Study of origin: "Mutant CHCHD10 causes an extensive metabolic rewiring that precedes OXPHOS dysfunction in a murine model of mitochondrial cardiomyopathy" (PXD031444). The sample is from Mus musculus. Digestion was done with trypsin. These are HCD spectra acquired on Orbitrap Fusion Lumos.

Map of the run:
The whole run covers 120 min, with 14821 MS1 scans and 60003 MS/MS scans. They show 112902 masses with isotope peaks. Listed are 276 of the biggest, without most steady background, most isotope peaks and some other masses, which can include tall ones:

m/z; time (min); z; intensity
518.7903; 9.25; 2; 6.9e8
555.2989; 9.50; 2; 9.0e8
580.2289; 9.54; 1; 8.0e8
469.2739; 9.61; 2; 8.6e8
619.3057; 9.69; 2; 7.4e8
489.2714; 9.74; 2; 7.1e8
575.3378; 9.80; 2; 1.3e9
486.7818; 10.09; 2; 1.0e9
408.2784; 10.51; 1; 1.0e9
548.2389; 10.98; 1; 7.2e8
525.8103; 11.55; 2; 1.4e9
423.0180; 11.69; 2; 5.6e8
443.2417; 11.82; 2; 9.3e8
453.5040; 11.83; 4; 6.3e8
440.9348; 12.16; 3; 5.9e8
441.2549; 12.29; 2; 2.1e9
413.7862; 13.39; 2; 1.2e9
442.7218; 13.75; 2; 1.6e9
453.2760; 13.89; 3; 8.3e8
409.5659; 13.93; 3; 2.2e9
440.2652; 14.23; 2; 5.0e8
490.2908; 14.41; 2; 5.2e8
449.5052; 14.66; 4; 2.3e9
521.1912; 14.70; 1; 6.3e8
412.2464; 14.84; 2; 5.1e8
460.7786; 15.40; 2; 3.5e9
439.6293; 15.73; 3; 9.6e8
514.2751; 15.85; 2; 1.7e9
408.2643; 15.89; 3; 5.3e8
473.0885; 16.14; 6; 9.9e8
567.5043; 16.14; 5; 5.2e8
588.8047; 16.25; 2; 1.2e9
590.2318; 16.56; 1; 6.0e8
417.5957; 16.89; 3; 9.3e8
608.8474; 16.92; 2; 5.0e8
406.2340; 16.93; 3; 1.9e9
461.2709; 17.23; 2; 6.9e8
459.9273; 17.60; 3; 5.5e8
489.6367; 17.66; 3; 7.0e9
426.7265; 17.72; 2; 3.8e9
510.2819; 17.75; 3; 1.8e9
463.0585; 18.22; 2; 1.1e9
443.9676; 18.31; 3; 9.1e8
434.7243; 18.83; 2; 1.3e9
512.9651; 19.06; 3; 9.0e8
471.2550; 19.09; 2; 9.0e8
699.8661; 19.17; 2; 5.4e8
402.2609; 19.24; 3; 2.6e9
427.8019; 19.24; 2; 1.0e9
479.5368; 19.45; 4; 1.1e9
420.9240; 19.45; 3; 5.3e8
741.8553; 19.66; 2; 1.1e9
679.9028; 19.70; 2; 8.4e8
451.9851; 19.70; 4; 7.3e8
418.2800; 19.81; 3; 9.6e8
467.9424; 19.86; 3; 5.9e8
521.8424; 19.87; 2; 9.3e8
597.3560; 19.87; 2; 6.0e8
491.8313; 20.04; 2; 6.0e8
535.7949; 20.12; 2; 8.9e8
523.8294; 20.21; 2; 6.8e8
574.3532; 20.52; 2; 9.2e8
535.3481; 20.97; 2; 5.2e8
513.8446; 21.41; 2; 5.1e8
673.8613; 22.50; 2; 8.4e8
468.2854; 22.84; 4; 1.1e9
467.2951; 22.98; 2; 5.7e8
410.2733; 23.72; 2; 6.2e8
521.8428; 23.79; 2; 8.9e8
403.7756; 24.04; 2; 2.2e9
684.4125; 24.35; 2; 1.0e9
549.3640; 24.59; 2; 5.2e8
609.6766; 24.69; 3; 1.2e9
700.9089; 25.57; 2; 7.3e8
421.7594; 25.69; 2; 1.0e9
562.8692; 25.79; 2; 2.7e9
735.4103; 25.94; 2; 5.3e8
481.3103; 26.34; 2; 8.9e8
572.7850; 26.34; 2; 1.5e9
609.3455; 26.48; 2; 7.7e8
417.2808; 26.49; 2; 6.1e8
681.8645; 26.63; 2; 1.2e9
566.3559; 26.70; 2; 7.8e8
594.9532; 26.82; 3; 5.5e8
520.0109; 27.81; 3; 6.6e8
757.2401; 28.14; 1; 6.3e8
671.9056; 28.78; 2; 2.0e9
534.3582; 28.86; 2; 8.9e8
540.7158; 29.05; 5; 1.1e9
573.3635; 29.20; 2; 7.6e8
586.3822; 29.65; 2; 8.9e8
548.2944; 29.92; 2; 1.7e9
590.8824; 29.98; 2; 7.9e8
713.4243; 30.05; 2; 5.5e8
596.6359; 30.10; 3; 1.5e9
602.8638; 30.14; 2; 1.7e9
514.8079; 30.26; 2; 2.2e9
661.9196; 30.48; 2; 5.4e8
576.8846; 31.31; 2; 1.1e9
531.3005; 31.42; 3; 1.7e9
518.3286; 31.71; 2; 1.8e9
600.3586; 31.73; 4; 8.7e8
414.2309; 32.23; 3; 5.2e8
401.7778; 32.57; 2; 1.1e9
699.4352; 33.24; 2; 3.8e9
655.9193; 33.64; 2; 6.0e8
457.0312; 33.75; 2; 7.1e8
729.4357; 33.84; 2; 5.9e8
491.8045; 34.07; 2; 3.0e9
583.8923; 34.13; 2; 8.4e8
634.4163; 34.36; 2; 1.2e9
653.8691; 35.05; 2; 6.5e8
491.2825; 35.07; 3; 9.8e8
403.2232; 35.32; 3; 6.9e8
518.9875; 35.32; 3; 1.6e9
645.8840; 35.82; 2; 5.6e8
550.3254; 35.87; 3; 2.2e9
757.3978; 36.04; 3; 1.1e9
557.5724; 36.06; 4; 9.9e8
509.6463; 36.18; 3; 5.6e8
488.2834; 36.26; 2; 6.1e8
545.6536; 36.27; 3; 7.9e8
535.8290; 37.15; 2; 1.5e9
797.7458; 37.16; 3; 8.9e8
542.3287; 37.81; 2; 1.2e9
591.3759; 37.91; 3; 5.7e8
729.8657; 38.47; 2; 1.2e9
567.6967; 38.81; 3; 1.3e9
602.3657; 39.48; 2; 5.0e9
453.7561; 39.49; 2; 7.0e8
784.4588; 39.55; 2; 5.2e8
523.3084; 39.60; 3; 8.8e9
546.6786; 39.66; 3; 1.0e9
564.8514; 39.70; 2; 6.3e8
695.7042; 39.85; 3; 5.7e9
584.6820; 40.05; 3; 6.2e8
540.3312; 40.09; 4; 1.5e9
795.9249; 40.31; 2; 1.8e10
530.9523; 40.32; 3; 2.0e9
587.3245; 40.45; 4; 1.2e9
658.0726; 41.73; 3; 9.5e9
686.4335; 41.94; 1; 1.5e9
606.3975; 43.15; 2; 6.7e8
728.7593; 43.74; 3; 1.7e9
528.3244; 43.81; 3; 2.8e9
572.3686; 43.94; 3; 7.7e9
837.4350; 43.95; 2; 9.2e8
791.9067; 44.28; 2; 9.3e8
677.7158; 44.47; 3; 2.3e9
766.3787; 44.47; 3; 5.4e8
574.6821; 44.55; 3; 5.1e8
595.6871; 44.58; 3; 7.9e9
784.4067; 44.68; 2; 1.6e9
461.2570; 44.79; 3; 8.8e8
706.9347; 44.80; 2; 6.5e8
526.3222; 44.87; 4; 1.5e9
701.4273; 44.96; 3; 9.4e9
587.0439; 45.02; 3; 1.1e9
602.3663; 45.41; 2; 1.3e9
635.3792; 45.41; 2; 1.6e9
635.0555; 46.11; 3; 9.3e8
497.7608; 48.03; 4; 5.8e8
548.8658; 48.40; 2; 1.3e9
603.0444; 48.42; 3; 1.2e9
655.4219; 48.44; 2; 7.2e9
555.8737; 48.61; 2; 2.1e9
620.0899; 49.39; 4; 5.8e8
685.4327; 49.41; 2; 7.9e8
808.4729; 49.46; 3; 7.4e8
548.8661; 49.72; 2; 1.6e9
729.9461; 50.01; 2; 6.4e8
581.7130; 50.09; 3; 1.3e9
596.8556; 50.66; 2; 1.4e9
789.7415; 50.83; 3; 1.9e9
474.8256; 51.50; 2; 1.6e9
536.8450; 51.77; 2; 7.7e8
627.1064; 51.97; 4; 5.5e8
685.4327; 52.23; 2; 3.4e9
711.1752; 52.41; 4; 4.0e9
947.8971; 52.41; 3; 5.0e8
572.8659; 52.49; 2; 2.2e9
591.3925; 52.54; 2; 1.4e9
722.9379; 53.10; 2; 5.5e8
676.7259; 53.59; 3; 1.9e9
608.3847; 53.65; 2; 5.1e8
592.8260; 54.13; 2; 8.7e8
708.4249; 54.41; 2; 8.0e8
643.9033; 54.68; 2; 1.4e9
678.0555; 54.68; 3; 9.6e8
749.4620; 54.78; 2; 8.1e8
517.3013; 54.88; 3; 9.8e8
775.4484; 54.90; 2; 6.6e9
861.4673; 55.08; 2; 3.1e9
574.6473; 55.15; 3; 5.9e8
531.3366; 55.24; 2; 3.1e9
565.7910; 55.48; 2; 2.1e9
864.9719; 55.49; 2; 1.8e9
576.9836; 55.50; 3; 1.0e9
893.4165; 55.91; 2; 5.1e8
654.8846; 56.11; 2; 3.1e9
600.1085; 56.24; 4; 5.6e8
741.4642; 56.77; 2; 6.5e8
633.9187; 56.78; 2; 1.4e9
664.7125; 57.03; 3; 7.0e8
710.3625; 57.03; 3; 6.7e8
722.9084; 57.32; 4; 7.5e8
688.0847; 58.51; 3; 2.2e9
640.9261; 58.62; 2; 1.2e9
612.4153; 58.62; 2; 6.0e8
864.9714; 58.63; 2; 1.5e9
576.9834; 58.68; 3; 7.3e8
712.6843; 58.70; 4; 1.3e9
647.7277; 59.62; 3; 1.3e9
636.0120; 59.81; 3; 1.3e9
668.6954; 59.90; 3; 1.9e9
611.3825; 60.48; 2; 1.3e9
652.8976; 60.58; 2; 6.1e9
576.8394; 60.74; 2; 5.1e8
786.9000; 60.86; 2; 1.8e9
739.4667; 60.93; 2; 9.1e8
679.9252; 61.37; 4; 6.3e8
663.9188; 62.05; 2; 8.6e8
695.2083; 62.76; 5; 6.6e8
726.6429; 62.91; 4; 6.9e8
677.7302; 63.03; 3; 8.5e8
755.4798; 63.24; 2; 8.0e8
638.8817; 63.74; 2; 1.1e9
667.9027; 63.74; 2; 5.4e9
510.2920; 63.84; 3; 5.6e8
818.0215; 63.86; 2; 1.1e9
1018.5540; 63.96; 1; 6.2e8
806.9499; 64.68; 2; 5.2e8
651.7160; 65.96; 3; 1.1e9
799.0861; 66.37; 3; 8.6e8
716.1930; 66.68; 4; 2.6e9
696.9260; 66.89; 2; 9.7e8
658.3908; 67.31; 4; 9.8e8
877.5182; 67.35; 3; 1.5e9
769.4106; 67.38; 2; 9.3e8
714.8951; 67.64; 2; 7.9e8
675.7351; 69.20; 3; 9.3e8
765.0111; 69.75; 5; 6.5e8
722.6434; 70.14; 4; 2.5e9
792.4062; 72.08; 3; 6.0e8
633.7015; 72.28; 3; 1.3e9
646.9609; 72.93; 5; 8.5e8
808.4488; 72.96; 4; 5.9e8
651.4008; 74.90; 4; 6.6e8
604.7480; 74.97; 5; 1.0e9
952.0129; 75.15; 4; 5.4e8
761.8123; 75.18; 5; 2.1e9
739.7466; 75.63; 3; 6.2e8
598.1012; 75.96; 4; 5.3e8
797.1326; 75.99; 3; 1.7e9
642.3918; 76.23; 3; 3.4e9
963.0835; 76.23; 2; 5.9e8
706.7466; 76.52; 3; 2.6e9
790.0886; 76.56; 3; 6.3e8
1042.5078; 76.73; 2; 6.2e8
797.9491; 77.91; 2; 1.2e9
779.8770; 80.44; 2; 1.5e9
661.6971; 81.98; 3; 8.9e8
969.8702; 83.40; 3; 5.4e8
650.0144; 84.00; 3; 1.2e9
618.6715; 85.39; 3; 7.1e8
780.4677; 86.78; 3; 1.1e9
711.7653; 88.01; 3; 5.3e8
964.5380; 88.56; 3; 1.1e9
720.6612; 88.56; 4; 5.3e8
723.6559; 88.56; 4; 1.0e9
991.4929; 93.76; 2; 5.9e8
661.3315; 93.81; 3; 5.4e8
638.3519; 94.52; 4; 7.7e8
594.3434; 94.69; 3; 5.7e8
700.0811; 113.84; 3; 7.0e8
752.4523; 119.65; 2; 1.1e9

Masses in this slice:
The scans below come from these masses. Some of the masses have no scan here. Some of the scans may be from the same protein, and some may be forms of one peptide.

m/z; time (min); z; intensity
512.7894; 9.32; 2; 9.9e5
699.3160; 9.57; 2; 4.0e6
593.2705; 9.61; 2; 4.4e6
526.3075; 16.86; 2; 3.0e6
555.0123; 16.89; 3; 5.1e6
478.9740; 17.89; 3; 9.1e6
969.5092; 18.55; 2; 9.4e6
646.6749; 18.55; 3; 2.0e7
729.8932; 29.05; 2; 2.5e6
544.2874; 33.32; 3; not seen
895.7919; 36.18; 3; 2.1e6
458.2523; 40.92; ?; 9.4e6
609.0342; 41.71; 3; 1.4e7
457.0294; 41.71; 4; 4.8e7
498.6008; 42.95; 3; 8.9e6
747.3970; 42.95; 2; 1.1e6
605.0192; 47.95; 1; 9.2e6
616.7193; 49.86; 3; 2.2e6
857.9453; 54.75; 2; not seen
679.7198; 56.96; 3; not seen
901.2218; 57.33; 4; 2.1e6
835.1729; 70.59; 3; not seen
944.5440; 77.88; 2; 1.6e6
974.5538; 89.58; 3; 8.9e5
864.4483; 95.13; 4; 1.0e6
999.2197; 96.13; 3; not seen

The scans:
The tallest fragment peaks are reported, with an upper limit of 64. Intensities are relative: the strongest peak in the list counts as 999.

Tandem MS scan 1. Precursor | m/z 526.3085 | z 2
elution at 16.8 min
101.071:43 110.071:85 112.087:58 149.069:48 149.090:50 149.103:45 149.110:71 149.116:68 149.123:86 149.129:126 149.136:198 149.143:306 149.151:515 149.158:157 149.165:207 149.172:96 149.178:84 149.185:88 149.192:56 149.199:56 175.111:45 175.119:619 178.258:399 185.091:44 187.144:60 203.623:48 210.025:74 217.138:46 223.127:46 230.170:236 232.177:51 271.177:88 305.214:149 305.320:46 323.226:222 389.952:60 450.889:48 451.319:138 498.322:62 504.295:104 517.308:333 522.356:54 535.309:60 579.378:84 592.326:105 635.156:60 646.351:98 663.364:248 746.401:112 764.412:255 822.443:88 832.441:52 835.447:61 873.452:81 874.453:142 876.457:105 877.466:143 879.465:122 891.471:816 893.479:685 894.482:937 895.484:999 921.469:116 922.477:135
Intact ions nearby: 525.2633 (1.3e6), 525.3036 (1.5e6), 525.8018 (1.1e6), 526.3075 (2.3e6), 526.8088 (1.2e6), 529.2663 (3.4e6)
Match: [TMTpro]-TEGATLR
Reliability: 85%
Alternatives: nothing close
Identified fragments:
  175.12 y1
  517.31 y5
  646.35 y6
  535.31 b2
  592.33 b3
  663.36 b4
  764.41 b5
  271.18 y2-NH3
  746.40 b5-H2O
  112.09 imm(R-NH3)
  305.21 tag ion

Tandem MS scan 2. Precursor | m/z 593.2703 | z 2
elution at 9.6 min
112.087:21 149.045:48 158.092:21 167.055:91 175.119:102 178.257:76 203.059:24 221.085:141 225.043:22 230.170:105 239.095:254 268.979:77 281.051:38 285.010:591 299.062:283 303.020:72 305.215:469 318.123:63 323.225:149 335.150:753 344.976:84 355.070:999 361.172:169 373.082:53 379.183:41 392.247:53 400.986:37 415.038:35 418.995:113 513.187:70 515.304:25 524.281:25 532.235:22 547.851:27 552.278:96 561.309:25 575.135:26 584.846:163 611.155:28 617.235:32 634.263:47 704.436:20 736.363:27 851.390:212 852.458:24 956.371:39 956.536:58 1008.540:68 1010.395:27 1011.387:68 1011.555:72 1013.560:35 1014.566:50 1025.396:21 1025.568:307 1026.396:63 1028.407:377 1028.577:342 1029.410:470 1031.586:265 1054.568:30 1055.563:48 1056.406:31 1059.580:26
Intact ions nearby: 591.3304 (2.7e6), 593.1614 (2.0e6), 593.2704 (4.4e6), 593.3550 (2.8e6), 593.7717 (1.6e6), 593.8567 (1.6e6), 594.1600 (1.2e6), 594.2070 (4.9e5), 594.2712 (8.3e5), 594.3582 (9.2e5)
Match: [TMTpro]-SC[Carbamidomethyl]PSDC[Carbamidomethyl]R
Reliability: 95%
Alternatives: nothing close
Identified fragments:
  175.12 y1
  335.15 y2
  634.26 y5
  392.25 b1
  552.28 b2
  736.36 b4
  851.39 b5
  158.09 y1-NH3
  318.12 y2-NH3
  617.24 y5-NH3
  524.28 a2
  112.09 imm(R-NH3)
  305.22 tag ion

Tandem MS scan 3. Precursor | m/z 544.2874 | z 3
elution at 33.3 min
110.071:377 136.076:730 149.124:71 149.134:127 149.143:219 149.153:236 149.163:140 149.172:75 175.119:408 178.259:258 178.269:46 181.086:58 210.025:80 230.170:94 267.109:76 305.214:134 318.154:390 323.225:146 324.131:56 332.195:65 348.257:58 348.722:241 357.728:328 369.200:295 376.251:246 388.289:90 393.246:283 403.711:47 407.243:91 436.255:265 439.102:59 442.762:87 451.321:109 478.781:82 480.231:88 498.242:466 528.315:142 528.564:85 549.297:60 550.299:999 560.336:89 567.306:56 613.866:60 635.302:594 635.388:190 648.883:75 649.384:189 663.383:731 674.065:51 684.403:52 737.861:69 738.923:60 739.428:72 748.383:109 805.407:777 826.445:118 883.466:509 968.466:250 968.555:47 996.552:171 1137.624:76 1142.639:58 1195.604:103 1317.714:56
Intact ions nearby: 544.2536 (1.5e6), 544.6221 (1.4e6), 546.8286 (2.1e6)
Match: [TMTpro]-MNLYGLHEGHR
Reliability: 99%
Alternatives: nothing close
Identified fragments:
  175.12 y1
  369.20 y3
  498.24 y4
  635.30 y5
  318.15 y5^2+
  748.38 y6
  805.41 y7
  968.47 y8
  1195.60 y10
  436.26 b1
  550.30 b2
  663.38 b3
  826.45 b4
  883.47 b5
  996.55 b6
  567.31 b7^2+
  480.23 y4-H2O
  635.39 a3
  968.56 a6
  267.11 HE internal
  324.13 HEG internal
  110.07 imm(H)
  136.08 imm(Y)
  305.21 tag ion

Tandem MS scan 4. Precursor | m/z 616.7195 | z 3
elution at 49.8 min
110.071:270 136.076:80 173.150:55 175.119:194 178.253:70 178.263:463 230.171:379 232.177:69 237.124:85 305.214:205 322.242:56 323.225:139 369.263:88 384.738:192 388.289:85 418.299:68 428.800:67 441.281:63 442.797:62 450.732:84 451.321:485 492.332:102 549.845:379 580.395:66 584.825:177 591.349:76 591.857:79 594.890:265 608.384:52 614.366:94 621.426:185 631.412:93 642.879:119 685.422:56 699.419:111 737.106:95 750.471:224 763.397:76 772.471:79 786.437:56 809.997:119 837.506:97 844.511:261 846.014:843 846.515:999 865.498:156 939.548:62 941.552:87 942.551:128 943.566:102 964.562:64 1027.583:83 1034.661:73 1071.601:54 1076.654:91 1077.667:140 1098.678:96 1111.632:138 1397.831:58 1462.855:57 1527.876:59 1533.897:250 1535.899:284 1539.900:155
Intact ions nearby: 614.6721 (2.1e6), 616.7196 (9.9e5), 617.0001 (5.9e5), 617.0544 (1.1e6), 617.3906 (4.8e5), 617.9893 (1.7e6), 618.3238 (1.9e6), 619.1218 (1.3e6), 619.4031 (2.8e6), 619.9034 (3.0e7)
Match: [TMTpro]-K[TMTpro]FVDEGIK[TMTpro]
Reliability: 99%
Alternatives: nothing close
Identified fragments:
  451.32 y1
  621.43 y3
  750.47 y4
  865.50 y5
  964.56 y6
  1111.63 y7
  369.26 b1^2+
  442.80 b2^2+
  492.33 b3^2+
  1098.68 b4
  549.85 b4^2+
  614.37 b5^2+
  642.88 b6^2+
  1397.83 b7
  699.42 b7^2+
  305.21 tag ion

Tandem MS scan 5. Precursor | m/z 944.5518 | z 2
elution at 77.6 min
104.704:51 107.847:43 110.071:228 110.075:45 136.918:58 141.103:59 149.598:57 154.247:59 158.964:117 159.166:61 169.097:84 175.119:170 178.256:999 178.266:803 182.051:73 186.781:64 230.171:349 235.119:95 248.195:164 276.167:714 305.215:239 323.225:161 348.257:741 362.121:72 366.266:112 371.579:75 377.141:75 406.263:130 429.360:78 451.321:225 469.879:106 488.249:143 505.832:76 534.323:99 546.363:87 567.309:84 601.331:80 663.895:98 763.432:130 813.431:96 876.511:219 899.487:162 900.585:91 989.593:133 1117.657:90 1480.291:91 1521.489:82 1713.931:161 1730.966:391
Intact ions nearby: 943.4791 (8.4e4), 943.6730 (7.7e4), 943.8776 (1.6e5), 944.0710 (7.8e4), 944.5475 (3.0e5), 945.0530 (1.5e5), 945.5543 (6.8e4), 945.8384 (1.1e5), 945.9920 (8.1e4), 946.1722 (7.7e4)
Match: [TMTpro]-TQTQILQGLIPDTR
Reliability: 90%
Alternatives: nothing close
Identified fragments:
  175.12 y1
  276.17 y2
  488.25 y4
  601.33 y5
  899.49 y8
  406.26 b1
  534.32 b2
  763.43 b4
  876.51 b5
  989.59 b6
  1117.66 b7
  305.22 tag ion

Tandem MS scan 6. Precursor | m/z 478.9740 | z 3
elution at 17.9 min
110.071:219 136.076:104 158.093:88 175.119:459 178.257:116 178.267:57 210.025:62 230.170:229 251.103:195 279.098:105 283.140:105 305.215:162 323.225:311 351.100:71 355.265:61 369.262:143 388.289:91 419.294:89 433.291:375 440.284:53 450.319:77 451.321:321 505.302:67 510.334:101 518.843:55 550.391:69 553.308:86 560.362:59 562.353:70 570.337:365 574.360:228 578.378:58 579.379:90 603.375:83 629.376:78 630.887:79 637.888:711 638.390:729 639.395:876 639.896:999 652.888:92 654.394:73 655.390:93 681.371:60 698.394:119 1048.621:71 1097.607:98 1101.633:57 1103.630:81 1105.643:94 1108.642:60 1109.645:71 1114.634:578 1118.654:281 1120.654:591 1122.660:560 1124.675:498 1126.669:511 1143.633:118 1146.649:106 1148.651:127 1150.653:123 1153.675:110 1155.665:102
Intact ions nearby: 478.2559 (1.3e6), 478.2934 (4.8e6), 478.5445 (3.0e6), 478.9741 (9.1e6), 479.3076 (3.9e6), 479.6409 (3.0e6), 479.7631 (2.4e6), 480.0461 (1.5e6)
Match: [TMTpro]-K[TMTpro]QPGQLR
Reliability: 95%
Alternatives: nothing close
Identified fragments:
  175.12 y1
  570.34 y5
  698.39 y6
  369.26 b1^2+
  433.29 b2^2+
  510.33 b4^2+
  574.36 b5^2+
  158.09 y1-NH3
  553.31 y5-NH3
  681.37 y6-NH3
  305.22 tag ion

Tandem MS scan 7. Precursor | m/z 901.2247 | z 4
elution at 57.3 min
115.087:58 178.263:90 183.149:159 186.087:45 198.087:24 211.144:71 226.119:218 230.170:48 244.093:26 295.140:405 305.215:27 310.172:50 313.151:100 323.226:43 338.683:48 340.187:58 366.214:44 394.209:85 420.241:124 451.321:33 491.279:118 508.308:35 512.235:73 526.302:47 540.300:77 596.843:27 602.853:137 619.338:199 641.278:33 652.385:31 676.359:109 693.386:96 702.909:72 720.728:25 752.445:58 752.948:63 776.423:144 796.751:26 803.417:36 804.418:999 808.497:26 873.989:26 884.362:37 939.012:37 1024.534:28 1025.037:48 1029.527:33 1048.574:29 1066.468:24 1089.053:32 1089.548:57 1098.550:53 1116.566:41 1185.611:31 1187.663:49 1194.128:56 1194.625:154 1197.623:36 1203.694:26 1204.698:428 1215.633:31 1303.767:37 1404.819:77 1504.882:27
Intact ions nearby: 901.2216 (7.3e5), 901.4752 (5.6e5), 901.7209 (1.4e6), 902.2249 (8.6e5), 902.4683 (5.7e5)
Match: [TMTpro]-DAQGQPQSVPIEGDENEVTVPGLESNRK[TMTpro]
Reliability: 99%
Alternatives: nothing close
Identified fragments:
  451.32 y1
  808.50 y4
  1204.70 y8
  602.85 y8^2+
  1303.77 y9
  652.39 y9^2+
  1404.82 y10
  702.91 y10^2+
  752.45 y11^2+
  873.99 y13^2+
  1024.53 y16^2+
  1089.05 y17^2+
  1194.13 y19^2+
  420.24 b1
  491.28 b2
  619.34 b3
  676.36 b4
  804.42 b5
  1029.53 b7
  1116.57 b8
  1215.63 b9
  1187.66 y8-NH3
  1185.61 y19-NH3^2+
  1098.55 b8-H2O
  1197.62 b9-H2O
  776.42 a5
  183.15 PI-CO internal
  186.09 QG internal
  211.14 PI internal
  226.12 QP internal
  244.09 EN internal
  295.14 PQS-H2O internal
  313.15 PQS internal
  340.19 PIE internal
  512.24 PIEGD internal
  641.28 PIEGDE internal
  305.22 tag ion
  752.95 y11^2+ iso1
  1025.04 y16^2+ iso1
  1089.55 y17^2+ iso1
  1194.63 y19^2+ iso1

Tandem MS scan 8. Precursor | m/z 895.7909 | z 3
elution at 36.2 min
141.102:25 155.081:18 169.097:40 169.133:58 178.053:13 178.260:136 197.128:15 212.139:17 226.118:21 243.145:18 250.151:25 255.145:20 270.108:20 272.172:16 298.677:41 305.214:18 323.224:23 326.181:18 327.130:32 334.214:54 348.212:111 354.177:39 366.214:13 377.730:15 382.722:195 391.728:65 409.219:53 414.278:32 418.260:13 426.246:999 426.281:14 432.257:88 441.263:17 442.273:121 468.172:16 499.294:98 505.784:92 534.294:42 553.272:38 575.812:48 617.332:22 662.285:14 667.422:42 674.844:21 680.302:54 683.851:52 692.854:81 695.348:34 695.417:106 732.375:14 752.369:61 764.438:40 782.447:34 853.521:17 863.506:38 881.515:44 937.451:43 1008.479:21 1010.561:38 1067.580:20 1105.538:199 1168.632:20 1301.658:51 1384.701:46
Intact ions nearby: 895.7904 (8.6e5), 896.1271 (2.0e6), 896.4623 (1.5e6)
Match: [TMTpro]-HGPVSVEGTTDPVPAGQGPGDPGPR
Reliability: 99%
Alternatives: nothing close
Identified fragments:
  272.17 y2
  426.25 y4
  695.35 y7
  752.37 y8
  937.45 y10
  1008.48 y11
  1105.54 y12
  553.27 y12^2+
  1301.66 y14
  442.27 b1
  499.29 b2
  250.15 b2^2+
  298.68 b3^2+
  695.42 b4
  348.21 b4^2+
  782.45 b5
  391.73 b5^2+
  881.52 b6
  441.26 b6^2+
  1010.56 b7
  505.78 b7^2+
  1067.58 b8
  534.29 b8^2+
  1168.63 b9
  1384.70 b11
  692.85 b11^2+
  255.15 y2-NH3
  409.22 y4-NH3
  764.44 b5-H2O
  382.72 b5-H2O^2+
  863.51 b6-H2O
  432.26 b6-H2O^2+
  575.81 b9-H2O^2+
  683.85 b11-H2O^2+
  732.38 b12-H2O^2+
  414.28 a1
  667.42 a4
  853.52 a6
  141.10 PA-CO internal
  155.08 GP internal
  169.10 PA internal
  169.13 PV-CO internal
  197.13 PV internal
  226.12 PAG internal
  270.11 PGD internal
  327.13 GPGD internal
  354.18 PAGQ internal
  305.21 tag ion

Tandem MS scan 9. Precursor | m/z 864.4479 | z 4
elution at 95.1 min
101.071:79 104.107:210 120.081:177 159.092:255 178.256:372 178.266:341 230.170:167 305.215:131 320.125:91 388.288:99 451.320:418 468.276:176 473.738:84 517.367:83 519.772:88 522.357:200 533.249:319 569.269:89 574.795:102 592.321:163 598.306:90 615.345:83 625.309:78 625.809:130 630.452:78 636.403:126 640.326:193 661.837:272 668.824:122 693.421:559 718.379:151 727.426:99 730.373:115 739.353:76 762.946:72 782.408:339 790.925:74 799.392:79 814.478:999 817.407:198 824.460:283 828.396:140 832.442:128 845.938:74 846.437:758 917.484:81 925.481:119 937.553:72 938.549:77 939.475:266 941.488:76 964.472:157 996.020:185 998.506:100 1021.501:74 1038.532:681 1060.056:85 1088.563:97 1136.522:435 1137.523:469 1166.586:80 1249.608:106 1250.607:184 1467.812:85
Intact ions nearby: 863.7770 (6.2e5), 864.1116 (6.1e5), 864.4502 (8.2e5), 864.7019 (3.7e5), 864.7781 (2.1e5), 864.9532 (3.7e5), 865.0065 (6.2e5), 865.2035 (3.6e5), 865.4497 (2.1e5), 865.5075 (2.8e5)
Match: [TMTpro]-GYDLRPNSDIQQWLQGLQPLTEAQSHR
Reliability: 98%
Alternatives: nothing close
Identified fragments:
  598.31 y5
  828.40 y7
  941.49 y8
  1038.53 y9
  519.77 y9^2+
  1166.59 y10
  640.33 b3
  661.84 b9^2+
  718.38 b10^2+
  782.41 b11^2+
  846.44 b12^2+
  939.48 b13^2+
  996.02 b14^2+
  1060.06 b15^2+
  1088.56 b16^2+
  1021.50 y9-NH3
  574.80 y10-H2O^2+
  101.07 imm(Q)
  159.09 imm(W)
  305.22 tag ion
Further peaks fit a co-eluting peptide: [TMTpro]-YFDSFGDLSSASAIMGNAK[TMTpro] (3+, m/z 863.78): y1 451.32, y2 522.36, b2 615.35, y3 636.40, y4 693.42, b3 730.37, b4 817.41, y5 824.46, b5 964.47, b7 1136.52, b8 1249.61

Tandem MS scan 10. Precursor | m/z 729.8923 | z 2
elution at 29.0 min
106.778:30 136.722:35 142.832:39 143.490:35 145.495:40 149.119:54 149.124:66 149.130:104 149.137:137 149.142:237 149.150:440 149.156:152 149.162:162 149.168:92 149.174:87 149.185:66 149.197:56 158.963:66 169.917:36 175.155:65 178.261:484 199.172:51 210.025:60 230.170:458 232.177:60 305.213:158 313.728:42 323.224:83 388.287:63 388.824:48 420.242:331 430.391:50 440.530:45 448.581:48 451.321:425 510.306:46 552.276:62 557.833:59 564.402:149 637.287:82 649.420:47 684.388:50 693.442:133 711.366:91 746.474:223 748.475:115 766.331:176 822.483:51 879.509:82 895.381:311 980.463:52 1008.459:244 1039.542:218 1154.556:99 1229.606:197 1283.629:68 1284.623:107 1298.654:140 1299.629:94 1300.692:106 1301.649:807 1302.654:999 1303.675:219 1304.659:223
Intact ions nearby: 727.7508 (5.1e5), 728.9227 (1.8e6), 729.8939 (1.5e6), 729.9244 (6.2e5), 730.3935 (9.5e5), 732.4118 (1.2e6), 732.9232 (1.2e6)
Match: [TMTpro]-DC[Carbamidomethyl]GEELK[TMTpro]
Reliability: 99%
Alternatives: nothing close
Identified fragments:
  451.32 y1
  564.40 y2
  693.44 y3
  822.48 y4
  879.51 y5
  1039.54 y6
  420.24 b1
  637.29 b3
  766.33 b4
  895.38 b5
  1008.46 b6
  552.28 a2
  980.46 a6
  305.21 tag ion

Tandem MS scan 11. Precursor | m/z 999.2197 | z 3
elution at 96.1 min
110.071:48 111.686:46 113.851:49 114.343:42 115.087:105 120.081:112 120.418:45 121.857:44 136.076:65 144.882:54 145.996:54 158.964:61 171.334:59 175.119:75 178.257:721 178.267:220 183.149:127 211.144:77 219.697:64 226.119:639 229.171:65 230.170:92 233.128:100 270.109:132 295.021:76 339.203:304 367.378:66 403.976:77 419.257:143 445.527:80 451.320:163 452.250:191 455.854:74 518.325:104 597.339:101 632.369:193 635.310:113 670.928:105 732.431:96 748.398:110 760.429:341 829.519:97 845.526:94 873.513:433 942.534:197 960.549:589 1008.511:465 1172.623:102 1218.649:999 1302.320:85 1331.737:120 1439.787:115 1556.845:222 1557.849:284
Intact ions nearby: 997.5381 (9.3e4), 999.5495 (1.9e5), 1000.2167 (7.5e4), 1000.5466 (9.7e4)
Match: [TMTpro]-NVNQLSPDGPLPQLPLPYINSSATR
Reliability: 90%
Alternatives: nothing close
Identified fragments:
  175.12 y1
  635.31 y6
  748.40 y7
  1008.51 y9
  1218.65 y11
  1331.74 y12
  1556.85 y14
  419.26 b1
  518.33 b2
  632.37 b3
  760.43 b4
  873.51 b5
  960.55 b6
  1172.62 b8
  1439.79 b11
  942.53 b6-H2O
  732.43 a4
  183.15 PL-CO internal
  211.14 PL internal
  226.12 PQ internal
  270.11 PDG internal
  339.20 LPQ internal
  136.08 imm(Y)
  1557.85 y14 iso1

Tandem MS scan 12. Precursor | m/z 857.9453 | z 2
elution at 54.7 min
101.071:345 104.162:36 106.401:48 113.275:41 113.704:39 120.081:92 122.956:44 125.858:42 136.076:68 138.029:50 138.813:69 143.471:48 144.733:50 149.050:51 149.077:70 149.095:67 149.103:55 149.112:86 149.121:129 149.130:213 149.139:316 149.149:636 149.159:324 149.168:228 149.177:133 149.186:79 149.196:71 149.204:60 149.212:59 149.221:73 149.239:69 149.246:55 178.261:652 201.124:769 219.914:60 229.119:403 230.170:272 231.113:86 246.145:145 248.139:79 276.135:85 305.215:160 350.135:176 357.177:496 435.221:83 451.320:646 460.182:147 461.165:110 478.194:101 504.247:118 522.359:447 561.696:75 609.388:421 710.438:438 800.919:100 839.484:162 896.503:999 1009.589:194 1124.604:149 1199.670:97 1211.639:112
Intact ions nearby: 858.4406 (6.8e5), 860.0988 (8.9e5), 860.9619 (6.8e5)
Match: DLQFSDIGETSAK[TMTpro]
Reliability: 99%
Alternatives: nothing close
Identified fragments:
  451.32 y1
  522.36 y2
  609.39 y3
  710.44 y4
  839.48 y5
  896.50 y6
  1009.59 y7
  1124.60 y8
  1211.64 y9
  229.12 b2
  357.18 b3
  504.25 b4
  201.12 a2
  248.14 QF-CO internal
  276.14 QF internal
  350.14 FSD internal
  478.19 QFSD internal
  101.07 imm(Q)
  120.08 imm(F)
  305.22 tag ion

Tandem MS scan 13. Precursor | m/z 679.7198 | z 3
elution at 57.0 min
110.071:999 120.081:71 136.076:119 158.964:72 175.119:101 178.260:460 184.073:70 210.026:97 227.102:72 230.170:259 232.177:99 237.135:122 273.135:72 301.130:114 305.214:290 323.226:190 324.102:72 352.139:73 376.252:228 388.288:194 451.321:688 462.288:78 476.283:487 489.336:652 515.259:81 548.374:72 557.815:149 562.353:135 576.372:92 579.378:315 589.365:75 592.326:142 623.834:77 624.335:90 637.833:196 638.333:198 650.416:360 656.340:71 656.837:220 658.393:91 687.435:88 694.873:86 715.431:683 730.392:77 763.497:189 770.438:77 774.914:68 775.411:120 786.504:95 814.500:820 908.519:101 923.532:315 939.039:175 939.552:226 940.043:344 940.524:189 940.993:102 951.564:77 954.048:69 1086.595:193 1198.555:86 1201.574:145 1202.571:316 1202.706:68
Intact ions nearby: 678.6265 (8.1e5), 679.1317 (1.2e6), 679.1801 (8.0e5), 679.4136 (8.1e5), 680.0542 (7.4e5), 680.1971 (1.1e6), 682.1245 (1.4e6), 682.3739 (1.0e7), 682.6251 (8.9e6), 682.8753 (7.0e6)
Match: [TMTpro]-ALPEVHYC[Carbamidomethyl]LAQK[TMTpro]
Reliability: 99%
Alternatives: nothing close
Identified fragments:
  451.32 y1
  579.38 y2
  650.42 y3
  763.50 y4
  923.53 y5
  1086.60 y6
  774.91 y10^2+
  376.25 b1
  489.34 b2
  715.43 b4
  814.50 b5
  951.56 b6
  476.28 b6^2+
  557.82 b7^2+
  637.83 b8^2+
  562.35 y2-NH3
  687.44 a4
  786.50 a5
  227.10 PE internal
  237.14 VH internal
  273.14 HY-CO internal
  301.13 HY internal
  324.10 YC[Carbamidomethyl] internal
  110.07 imm(H)
  136.08 imm(Y)
  305.21 tag ion
  638.33 b8^2+ iso1
  775.41 y10^2+ iso1

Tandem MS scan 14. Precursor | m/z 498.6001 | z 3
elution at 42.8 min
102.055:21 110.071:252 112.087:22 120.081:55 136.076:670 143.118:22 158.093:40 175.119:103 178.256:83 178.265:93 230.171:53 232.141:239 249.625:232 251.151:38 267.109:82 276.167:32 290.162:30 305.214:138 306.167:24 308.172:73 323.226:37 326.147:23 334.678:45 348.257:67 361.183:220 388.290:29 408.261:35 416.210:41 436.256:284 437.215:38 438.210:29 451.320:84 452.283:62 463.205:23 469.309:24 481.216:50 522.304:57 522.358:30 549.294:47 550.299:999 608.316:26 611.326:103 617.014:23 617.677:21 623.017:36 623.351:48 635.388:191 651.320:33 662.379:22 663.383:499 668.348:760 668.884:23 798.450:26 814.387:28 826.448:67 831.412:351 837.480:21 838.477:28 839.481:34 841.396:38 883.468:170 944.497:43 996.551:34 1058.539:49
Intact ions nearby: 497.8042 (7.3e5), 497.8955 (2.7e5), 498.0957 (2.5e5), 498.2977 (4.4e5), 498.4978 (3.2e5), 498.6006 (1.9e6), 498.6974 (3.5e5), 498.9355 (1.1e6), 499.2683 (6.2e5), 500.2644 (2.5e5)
Match: [TMTpro]-MNLYGLHEGR
Reliability: 99%
Alternatives: nothing close
Identified fragments:
  175.12 y1
  232.14 y2
  361.18 y3
  249.63 y4^2+
  611.33 y5
  306.17 y5^2+
  668.35 y6
  334.68 y6^2+
  831.41 y7
  416.21 y7^2+
  944.50 y8
  1058.54 y9
  436.26 b1
  550.30 b2
  663.38 b3
  826.45 b4
  883.47 b5
  996.55 b6
  158.09 y1-NH3
  481.22 y4-NH3
  651.32 y6-NH3
  814.39 y7-NH3
  408.26 a1
  522.30 a2
  635.39 a3
  798.45 a4
  251.15 LH internal
  267.11 HE internal
  308.17 GLH internal
  437.22 GLHE internal
  102.06 imm(E)
  110.07 imm(H)
  112.09 imm(R-NH3)
  136.08 imm(Y)
  305.21 tag ion

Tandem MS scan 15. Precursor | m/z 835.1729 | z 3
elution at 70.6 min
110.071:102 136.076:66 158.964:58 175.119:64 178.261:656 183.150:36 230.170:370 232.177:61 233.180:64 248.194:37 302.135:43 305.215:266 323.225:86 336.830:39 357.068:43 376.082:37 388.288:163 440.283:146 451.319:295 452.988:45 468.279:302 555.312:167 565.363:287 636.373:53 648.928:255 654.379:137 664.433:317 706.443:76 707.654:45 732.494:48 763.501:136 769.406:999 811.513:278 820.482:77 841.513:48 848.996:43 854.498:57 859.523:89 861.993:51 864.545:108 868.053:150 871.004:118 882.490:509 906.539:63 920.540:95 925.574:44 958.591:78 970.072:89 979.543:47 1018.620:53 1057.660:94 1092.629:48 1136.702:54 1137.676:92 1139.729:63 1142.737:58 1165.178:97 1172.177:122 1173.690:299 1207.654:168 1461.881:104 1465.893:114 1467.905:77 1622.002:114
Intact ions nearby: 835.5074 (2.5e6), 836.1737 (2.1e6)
Match: [TMTpro]-YSVDIPLDK[TMTpro]TVVNK[TMTpro]
Reliability: 99%
Alternatives: nothing close
Identified fragments:
  451.32 y1
  565.36 y2
  664.43 y3
  763.50 y4
  864.55 y5
  648.93 y6^2+
  706.44 y7^2+
  1622.00 y9
  811.51 y9^2+
  868.05 y10^2+
  925.57 y11^2+
  1018.62 y13^2+
  468.28 b1
  555.31 b2
  654.38 b3
  769.41 b4
  882.49 b5
  979.54 b6
  1092.63 b7
  1207.65 b8
  820.48 b9^2+
  871.00 b10^2+
  920.54 b11^2+
  970.07 b12^2+
  636.37 b3-H2O
  861.99 b10-H2O^2+
  440.28 a1
  854.50 a5
  302.14 SVD internal
  732.49 K[TMTpro]TVV internal
  859.52 PLDK[TMTpro]T internal
  958.59 PLDK[TMTpro]TV internal
  136.08 imm(Y)
  305.22 tag ion

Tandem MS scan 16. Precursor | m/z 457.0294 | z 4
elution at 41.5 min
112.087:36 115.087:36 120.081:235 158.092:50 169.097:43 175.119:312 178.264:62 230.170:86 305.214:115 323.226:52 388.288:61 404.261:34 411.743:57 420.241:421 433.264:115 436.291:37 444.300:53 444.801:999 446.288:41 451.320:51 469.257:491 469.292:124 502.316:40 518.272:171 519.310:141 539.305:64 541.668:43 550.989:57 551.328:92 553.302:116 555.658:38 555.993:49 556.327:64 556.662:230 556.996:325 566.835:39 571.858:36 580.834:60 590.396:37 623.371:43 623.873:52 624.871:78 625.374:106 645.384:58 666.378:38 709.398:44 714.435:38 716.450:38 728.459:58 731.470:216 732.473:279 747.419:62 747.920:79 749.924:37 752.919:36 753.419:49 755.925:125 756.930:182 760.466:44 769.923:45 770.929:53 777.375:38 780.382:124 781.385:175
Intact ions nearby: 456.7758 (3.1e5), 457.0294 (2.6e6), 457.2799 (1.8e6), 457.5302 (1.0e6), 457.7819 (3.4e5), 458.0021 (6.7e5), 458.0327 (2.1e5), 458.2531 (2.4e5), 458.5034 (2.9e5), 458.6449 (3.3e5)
Match: [TMTpro]-DVFRDPALK[TMTpro]R
Reliability: 99%
Alternatives: nothing close
Identified fragments:
  175.12 y1
  444.80 y5^2+
  502.32 y6^2+
  469.29 y9^3+
  420.24 b1
  519.31 b2
  666.38 b3
  411.74 b4^2+
  469.26 b5^2+
  553.30 b7^2+
  158.09 y1-NH3
  590.40 y2-NH3
  436.29 y5-NH3^2+
  645.38 y8-NH3^2+
  169.10 PA internal
  518.27 VFRD internal
  112.09 imm(R-NH3)
  120.08 imm(F)
  305.21 tag ion

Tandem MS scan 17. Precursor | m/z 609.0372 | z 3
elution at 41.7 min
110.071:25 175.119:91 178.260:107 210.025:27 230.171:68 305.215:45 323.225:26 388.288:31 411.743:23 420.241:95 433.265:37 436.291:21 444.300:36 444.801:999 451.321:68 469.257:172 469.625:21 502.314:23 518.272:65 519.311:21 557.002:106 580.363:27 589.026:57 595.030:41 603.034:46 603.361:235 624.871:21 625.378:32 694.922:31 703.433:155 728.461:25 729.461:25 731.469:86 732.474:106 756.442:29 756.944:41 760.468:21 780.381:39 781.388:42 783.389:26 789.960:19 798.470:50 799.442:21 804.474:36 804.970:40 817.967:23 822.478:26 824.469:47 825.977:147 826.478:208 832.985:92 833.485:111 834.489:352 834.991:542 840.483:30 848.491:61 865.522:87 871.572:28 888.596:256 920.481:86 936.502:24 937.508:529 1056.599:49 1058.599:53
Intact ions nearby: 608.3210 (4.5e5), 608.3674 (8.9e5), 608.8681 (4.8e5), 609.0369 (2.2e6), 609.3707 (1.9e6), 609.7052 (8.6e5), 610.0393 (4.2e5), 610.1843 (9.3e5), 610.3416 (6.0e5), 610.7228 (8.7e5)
The same neutral mass as scan 16, at another charge and at about the same time. The peaks in common include that scan's b1, b2, b4^2+, b5^2+, y1, y5^2+ and y6^2+.
Match: [TMTpro]-DVFRDPALK[TMTpro]R
Reliability: 99%
Alternatives: nothing close
Identified fragments:
  175.12 y1
  888.60 y5
  444.80 y5^2+
  502.31 y6^2+
  580.36 y7^2+
  703.43 y9^2+
  420.24 b1
  519.31 b2
  822.48 b4
  411.74 b4^2+
  937.51 b5
  469.26 b5^2+
  871.57 y5-NH3
  436.29 y5-NH3^2+
  694.92 y9-NH3^2+
  804.47 b4-H2O
  920.48 b5-NH3
  603.03 p-H2O^3+
  603.36 p-NH3^3+
  518.27 VFRD internal
  305.22 tag ion

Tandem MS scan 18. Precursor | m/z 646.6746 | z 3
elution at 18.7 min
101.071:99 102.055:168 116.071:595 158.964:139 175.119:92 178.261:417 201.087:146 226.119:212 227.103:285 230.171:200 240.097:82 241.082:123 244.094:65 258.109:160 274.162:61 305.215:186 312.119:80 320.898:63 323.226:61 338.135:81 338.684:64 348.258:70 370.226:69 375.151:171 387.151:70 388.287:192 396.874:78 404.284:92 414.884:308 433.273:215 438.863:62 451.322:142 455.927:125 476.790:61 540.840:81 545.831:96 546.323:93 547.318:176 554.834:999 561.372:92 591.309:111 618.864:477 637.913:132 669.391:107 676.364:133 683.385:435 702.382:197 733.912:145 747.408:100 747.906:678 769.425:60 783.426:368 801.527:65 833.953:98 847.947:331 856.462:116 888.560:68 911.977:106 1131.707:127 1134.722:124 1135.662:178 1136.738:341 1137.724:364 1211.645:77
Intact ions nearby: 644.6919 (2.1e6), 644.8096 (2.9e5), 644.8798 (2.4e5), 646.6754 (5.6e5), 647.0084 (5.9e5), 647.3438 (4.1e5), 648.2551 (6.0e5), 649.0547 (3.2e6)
Match: [TMTpro]-QNEK[TMTpro]QEEAEQP
Reliability: 99%
Alternatives: nothing close
Identified fragments:
  116.07 y1
  433.27 b1
  547.32 b2
  676.36 b3
  554.83 b4^2+
  618.86 b5^2+
  683.39 b6^2+
  747.91 b7^2+
  783.43 b8^2+
  847.95 b9^2+
  911.98 b10^2+
  226.12 y2-H2O
  227.10 y2-NH3
  545.83 b4-H2O^2+
  546.32 b4-NH3^2+
  201.09 EA internal
  240.10 QE-H2O internal
  244.09 NE internal
  258.11 QE internal
  387.15 QEE internal
  561.37 K[TMTpro]Q internal
  101.07 imm(Q)
  102.06 imm(E)
  305.22 tag ion

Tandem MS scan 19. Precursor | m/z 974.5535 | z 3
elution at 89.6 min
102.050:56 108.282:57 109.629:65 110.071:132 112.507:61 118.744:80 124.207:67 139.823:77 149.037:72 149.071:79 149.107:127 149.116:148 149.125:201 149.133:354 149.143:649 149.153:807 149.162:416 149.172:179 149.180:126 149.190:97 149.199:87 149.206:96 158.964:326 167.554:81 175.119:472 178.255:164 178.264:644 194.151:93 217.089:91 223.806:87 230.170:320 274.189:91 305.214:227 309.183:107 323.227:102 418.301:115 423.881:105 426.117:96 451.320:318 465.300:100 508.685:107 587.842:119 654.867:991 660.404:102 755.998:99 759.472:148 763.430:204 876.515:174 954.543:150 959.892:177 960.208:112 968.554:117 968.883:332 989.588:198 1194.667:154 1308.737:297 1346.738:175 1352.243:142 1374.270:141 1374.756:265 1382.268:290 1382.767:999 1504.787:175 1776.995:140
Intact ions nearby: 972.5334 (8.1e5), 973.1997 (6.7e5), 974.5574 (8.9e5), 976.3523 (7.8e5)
Match: [TMTpro]-TQTQILQGLIPDTRYEVTVVSVR at M+1
Reliability: 90%
Alternatives: nothing close
Identified fragments:
  175.12 y1
  274.19 y2
  660.40 y6
  759.47 y7
  1308.74 y11
  654.87 y11^2+
  763.43 b4
  876.52 b5
  989.59 b6
  968.55 p-NH3^3+
  305.21 tag ion
  968.88 p-NH3^3+ iso1

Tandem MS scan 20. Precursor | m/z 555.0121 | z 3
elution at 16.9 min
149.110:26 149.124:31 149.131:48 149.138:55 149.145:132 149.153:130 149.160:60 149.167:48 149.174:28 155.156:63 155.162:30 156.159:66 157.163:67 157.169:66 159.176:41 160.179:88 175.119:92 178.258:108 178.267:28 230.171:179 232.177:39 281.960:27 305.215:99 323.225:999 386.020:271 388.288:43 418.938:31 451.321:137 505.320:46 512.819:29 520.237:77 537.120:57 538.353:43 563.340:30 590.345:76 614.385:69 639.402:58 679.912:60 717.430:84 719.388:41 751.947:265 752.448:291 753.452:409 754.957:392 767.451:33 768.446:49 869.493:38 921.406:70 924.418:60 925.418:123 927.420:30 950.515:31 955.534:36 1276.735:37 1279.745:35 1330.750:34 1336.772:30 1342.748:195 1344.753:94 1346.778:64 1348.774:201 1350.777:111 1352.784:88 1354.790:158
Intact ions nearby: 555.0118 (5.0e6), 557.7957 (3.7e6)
Match: [TMTpro]-GK[TMTpro]TETSK[TMTpro]
Reliability: 90%
Alternatives: nothing close
Identified fragments:
  451.32 y1
  538.35 y2
  639.40 y3
  768.45 y4
  869.49 y5
  512.82 b4^2+
  563.34 b5^2+
  305.22 tag ion

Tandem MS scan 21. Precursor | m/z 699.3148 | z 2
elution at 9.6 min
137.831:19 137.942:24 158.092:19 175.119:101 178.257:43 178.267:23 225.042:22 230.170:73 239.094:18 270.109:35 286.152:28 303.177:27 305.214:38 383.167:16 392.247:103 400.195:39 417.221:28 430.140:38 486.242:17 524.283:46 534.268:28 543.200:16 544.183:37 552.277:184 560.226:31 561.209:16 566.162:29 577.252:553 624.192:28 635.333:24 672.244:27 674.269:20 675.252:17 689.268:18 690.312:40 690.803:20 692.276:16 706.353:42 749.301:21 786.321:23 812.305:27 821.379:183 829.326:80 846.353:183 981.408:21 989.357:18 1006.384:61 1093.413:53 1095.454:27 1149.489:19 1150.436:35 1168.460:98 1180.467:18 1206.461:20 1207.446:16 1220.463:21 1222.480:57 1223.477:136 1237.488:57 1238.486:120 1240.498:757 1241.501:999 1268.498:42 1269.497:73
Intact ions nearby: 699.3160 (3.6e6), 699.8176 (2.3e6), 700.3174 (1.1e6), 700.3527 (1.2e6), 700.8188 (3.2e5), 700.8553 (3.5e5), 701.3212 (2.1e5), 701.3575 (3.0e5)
Match: [TMTpro]-SC[Carbamidomethyl]PGDC[Carbamidomethyl]NQR
Reliability: 99%
Alternatives: nothing close
Identified fragments:
  175.12 y1
  303.18 y2
  417.22 y3
  577.25 y4
  692.28 y5
  749.30 y6
  846.35 y7
  1006.38 y8
  392.25 b1
  552.28 b2
  706.35 b4
  821.38 b5
  981.41 b6
  1095.45 b7
  158.09 y1-NH3
  286.15 y2-NH3
  400.20 y3-NH3
  560.23 y4-NH3
  674.27 y5-H2O
  675.25 y5-NH3
  829.33 y7-NH3
  989.36 y8-NH3
  534.27 b2-H2O
  524.28 a2
  690.31 p-H2O^2+
  690.80 p-NH3^2+
  270.11 PGD internal
  430.14 C[Carbamidomethyl]PGD internal
  544.18 PGDC[Carbamidomethyl]N internal
  672.24 PGDC[Carbamidomethyl]NQ internal
  305.21 tag ion

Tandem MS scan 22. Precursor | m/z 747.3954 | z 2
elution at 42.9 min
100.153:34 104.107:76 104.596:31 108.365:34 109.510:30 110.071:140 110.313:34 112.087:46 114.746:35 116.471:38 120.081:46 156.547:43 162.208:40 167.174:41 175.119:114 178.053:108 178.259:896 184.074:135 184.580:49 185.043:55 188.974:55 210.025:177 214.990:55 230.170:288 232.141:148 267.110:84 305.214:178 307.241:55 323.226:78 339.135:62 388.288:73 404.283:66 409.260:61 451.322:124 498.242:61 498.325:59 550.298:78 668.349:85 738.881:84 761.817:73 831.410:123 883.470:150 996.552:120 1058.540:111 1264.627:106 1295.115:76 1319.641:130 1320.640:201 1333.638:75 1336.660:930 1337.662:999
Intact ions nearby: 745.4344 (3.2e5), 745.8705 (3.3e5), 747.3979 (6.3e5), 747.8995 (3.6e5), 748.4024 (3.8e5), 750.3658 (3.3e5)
Same neutral mass as scan 14, at another charge and at about the same time. Shared peaks include that scan's b2, b5, b6, y1, y2, y6, y7 and y9.
Match: [TMTpro]-MNLYGLHEGR
Reliability: 99%
Alternatives: nothing close
Identified fragments:
  175.12 y1
  232.14 y2
  498.24 y4
  668.35 y6
  831.41 y7
  1058.54 y9
  550.30 b2
  883.47 b5
  996.55 b6
  738.88 p-NH3^2+
  110.07 imm(H)
  112.09 imm(R-NH3)
  305.21 tag ion

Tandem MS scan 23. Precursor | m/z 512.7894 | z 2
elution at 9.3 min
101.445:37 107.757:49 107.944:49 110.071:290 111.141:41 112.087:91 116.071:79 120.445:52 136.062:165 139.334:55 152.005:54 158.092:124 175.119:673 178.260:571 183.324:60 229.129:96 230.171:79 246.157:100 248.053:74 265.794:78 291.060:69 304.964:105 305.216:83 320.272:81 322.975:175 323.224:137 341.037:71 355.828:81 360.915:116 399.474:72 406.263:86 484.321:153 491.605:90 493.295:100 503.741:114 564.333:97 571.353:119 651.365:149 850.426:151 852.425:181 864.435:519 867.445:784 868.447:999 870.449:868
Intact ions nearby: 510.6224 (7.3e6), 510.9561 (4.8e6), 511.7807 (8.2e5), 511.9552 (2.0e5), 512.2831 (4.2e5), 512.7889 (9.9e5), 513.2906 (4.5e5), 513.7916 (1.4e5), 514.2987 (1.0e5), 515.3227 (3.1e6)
Match: [TMTpro]-TSASQAR
Reliability: 98%
Alternatives: nothing close
Identified fragments:
  175.12 y1
  246.16 y2
  406.26 b1
  493.30 b2
  564.33 b3
  651.37 b4
  158.09 y1-NH3
  229.13 y2-NH3
  112.09 imm(R-NH3)
  305.22 tag ion

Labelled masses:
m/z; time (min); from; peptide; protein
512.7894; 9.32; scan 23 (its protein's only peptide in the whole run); [TMTpro]-TSASQAR; Smtn (rests on one peptide)
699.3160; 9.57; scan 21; [TMTpro]-SC[Carbamidomethyl]PGDC[Carbamidomethyl]NQR; Tnxb
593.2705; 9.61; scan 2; [TMTpro]-SC[Carbamidomethyl]PSDC[Carbamidomethyl]R; Tnxb
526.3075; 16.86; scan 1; [TMTpro]-TEGATLR; Lactb2
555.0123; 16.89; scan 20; [TMTpro]-GK[TMTpro]TETSK[TMTpro]; Lzic
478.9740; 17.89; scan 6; [TMTpro]-K[TMTpro]QPGQLR; Lzic
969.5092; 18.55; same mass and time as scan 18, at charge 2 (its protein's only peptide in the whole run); [TMTpro]-QNEK[TMTpro]QEEAEQP; Pyurf (rests on one peptide)
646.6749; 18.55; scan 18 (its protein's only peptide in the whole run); [TMTpro]-QNEK[TMTpro]QEEAEQP; Pyurf (rests on one peptide)
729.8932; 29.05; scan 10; [TMTpro]-DC[Carbamidomethyl]GEELK[TMTpro]; Tnxb
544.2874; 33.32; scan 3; [TMTpro]-MNLYGLHEGHR; Tnxb
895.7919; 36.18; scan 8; [TMTpro]-HGPVSVEGTTDPVPAGQGPGDPGPR; Tnxb
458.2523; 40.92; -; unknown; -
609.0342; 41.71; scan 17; [TMTpro]-DVFRDPALK[TMTpro]R; Rpl27
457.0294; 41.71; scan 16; [TMTpro]-DVFRDPALK[TMTpro]R; Rpl27
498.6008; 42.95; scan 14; [TMTpro]-MNLYGLHEGR; Tnxb
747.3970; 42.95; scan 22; [TMTpro]-MNLYGLHEGR; Tnxb
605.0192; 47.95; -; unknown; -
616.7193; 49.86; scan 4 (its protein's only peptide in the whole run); [TMTpro]-K[TMTpro]FVDEGIK[TMTpro]; Polb (rests on one peptide)
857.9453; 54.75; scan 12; DLQFSDIGETSAK[TMTpro]; Tnxb
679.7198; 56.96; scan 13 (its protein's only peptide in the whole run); [TMTpro]-ALPEVHYC[Carbamidomethyl]LAQK[TMTpro]; Galt (rests on one peptide)
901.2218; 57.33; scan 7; [TMTpro]-DAQGQPQSVPIEGDENEVTVPGLESNRK[TMTpro]; Tnxb
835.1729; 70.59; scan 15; [TMTpro]-YSVDIPLDK[TMTpro]TVVNK[TMTpro]; Rpl27
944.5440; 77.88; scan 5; [TMTpro]-TQTQILQGLIPDTR; Tnxb
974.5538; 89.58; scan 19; [TMTpro]-TQTQILQGLIPDTRYEVTVVSVR at M+1; Tnxb
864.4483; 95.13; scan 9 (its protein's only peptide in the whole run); [TMTpro]-GYDLRPNSDIQQWLQGLQPLTEAQSHR; Rgl2 (rests on one peptide)
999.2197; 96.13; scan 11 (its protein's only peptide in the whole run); [TMTpro]-NVNQLSPDGPLPQLPLPYINSSATR; Trappc8 (rests on one peptide)

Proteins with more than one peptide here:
- Scans 2, 3, 5, 7, 8, 10, 12, 14, 19, 21 and 22: 10 peptides of Tenascin XB (Tnxb, A0A5F8MPH8). These scans cover residues 390-398, 545-551, 1520-1547, 1769-1779, 2483-2492, 3745-3769, 3873-3885, 3919-3941 and 4141-4147 of its 4356 residues.
- Scans 6 and 20: 2 peptides of Protein LZIC (Lzic, Q8K3C3). These scans cover residues 5-11 and 101-107 of its 190 residues.
- Scans 15, 16 and 17: 2 peptides of Large ribosomal subunit protein eL27 (Rpl27, P61358). These scans cover residues 85-108 of its 136 residues.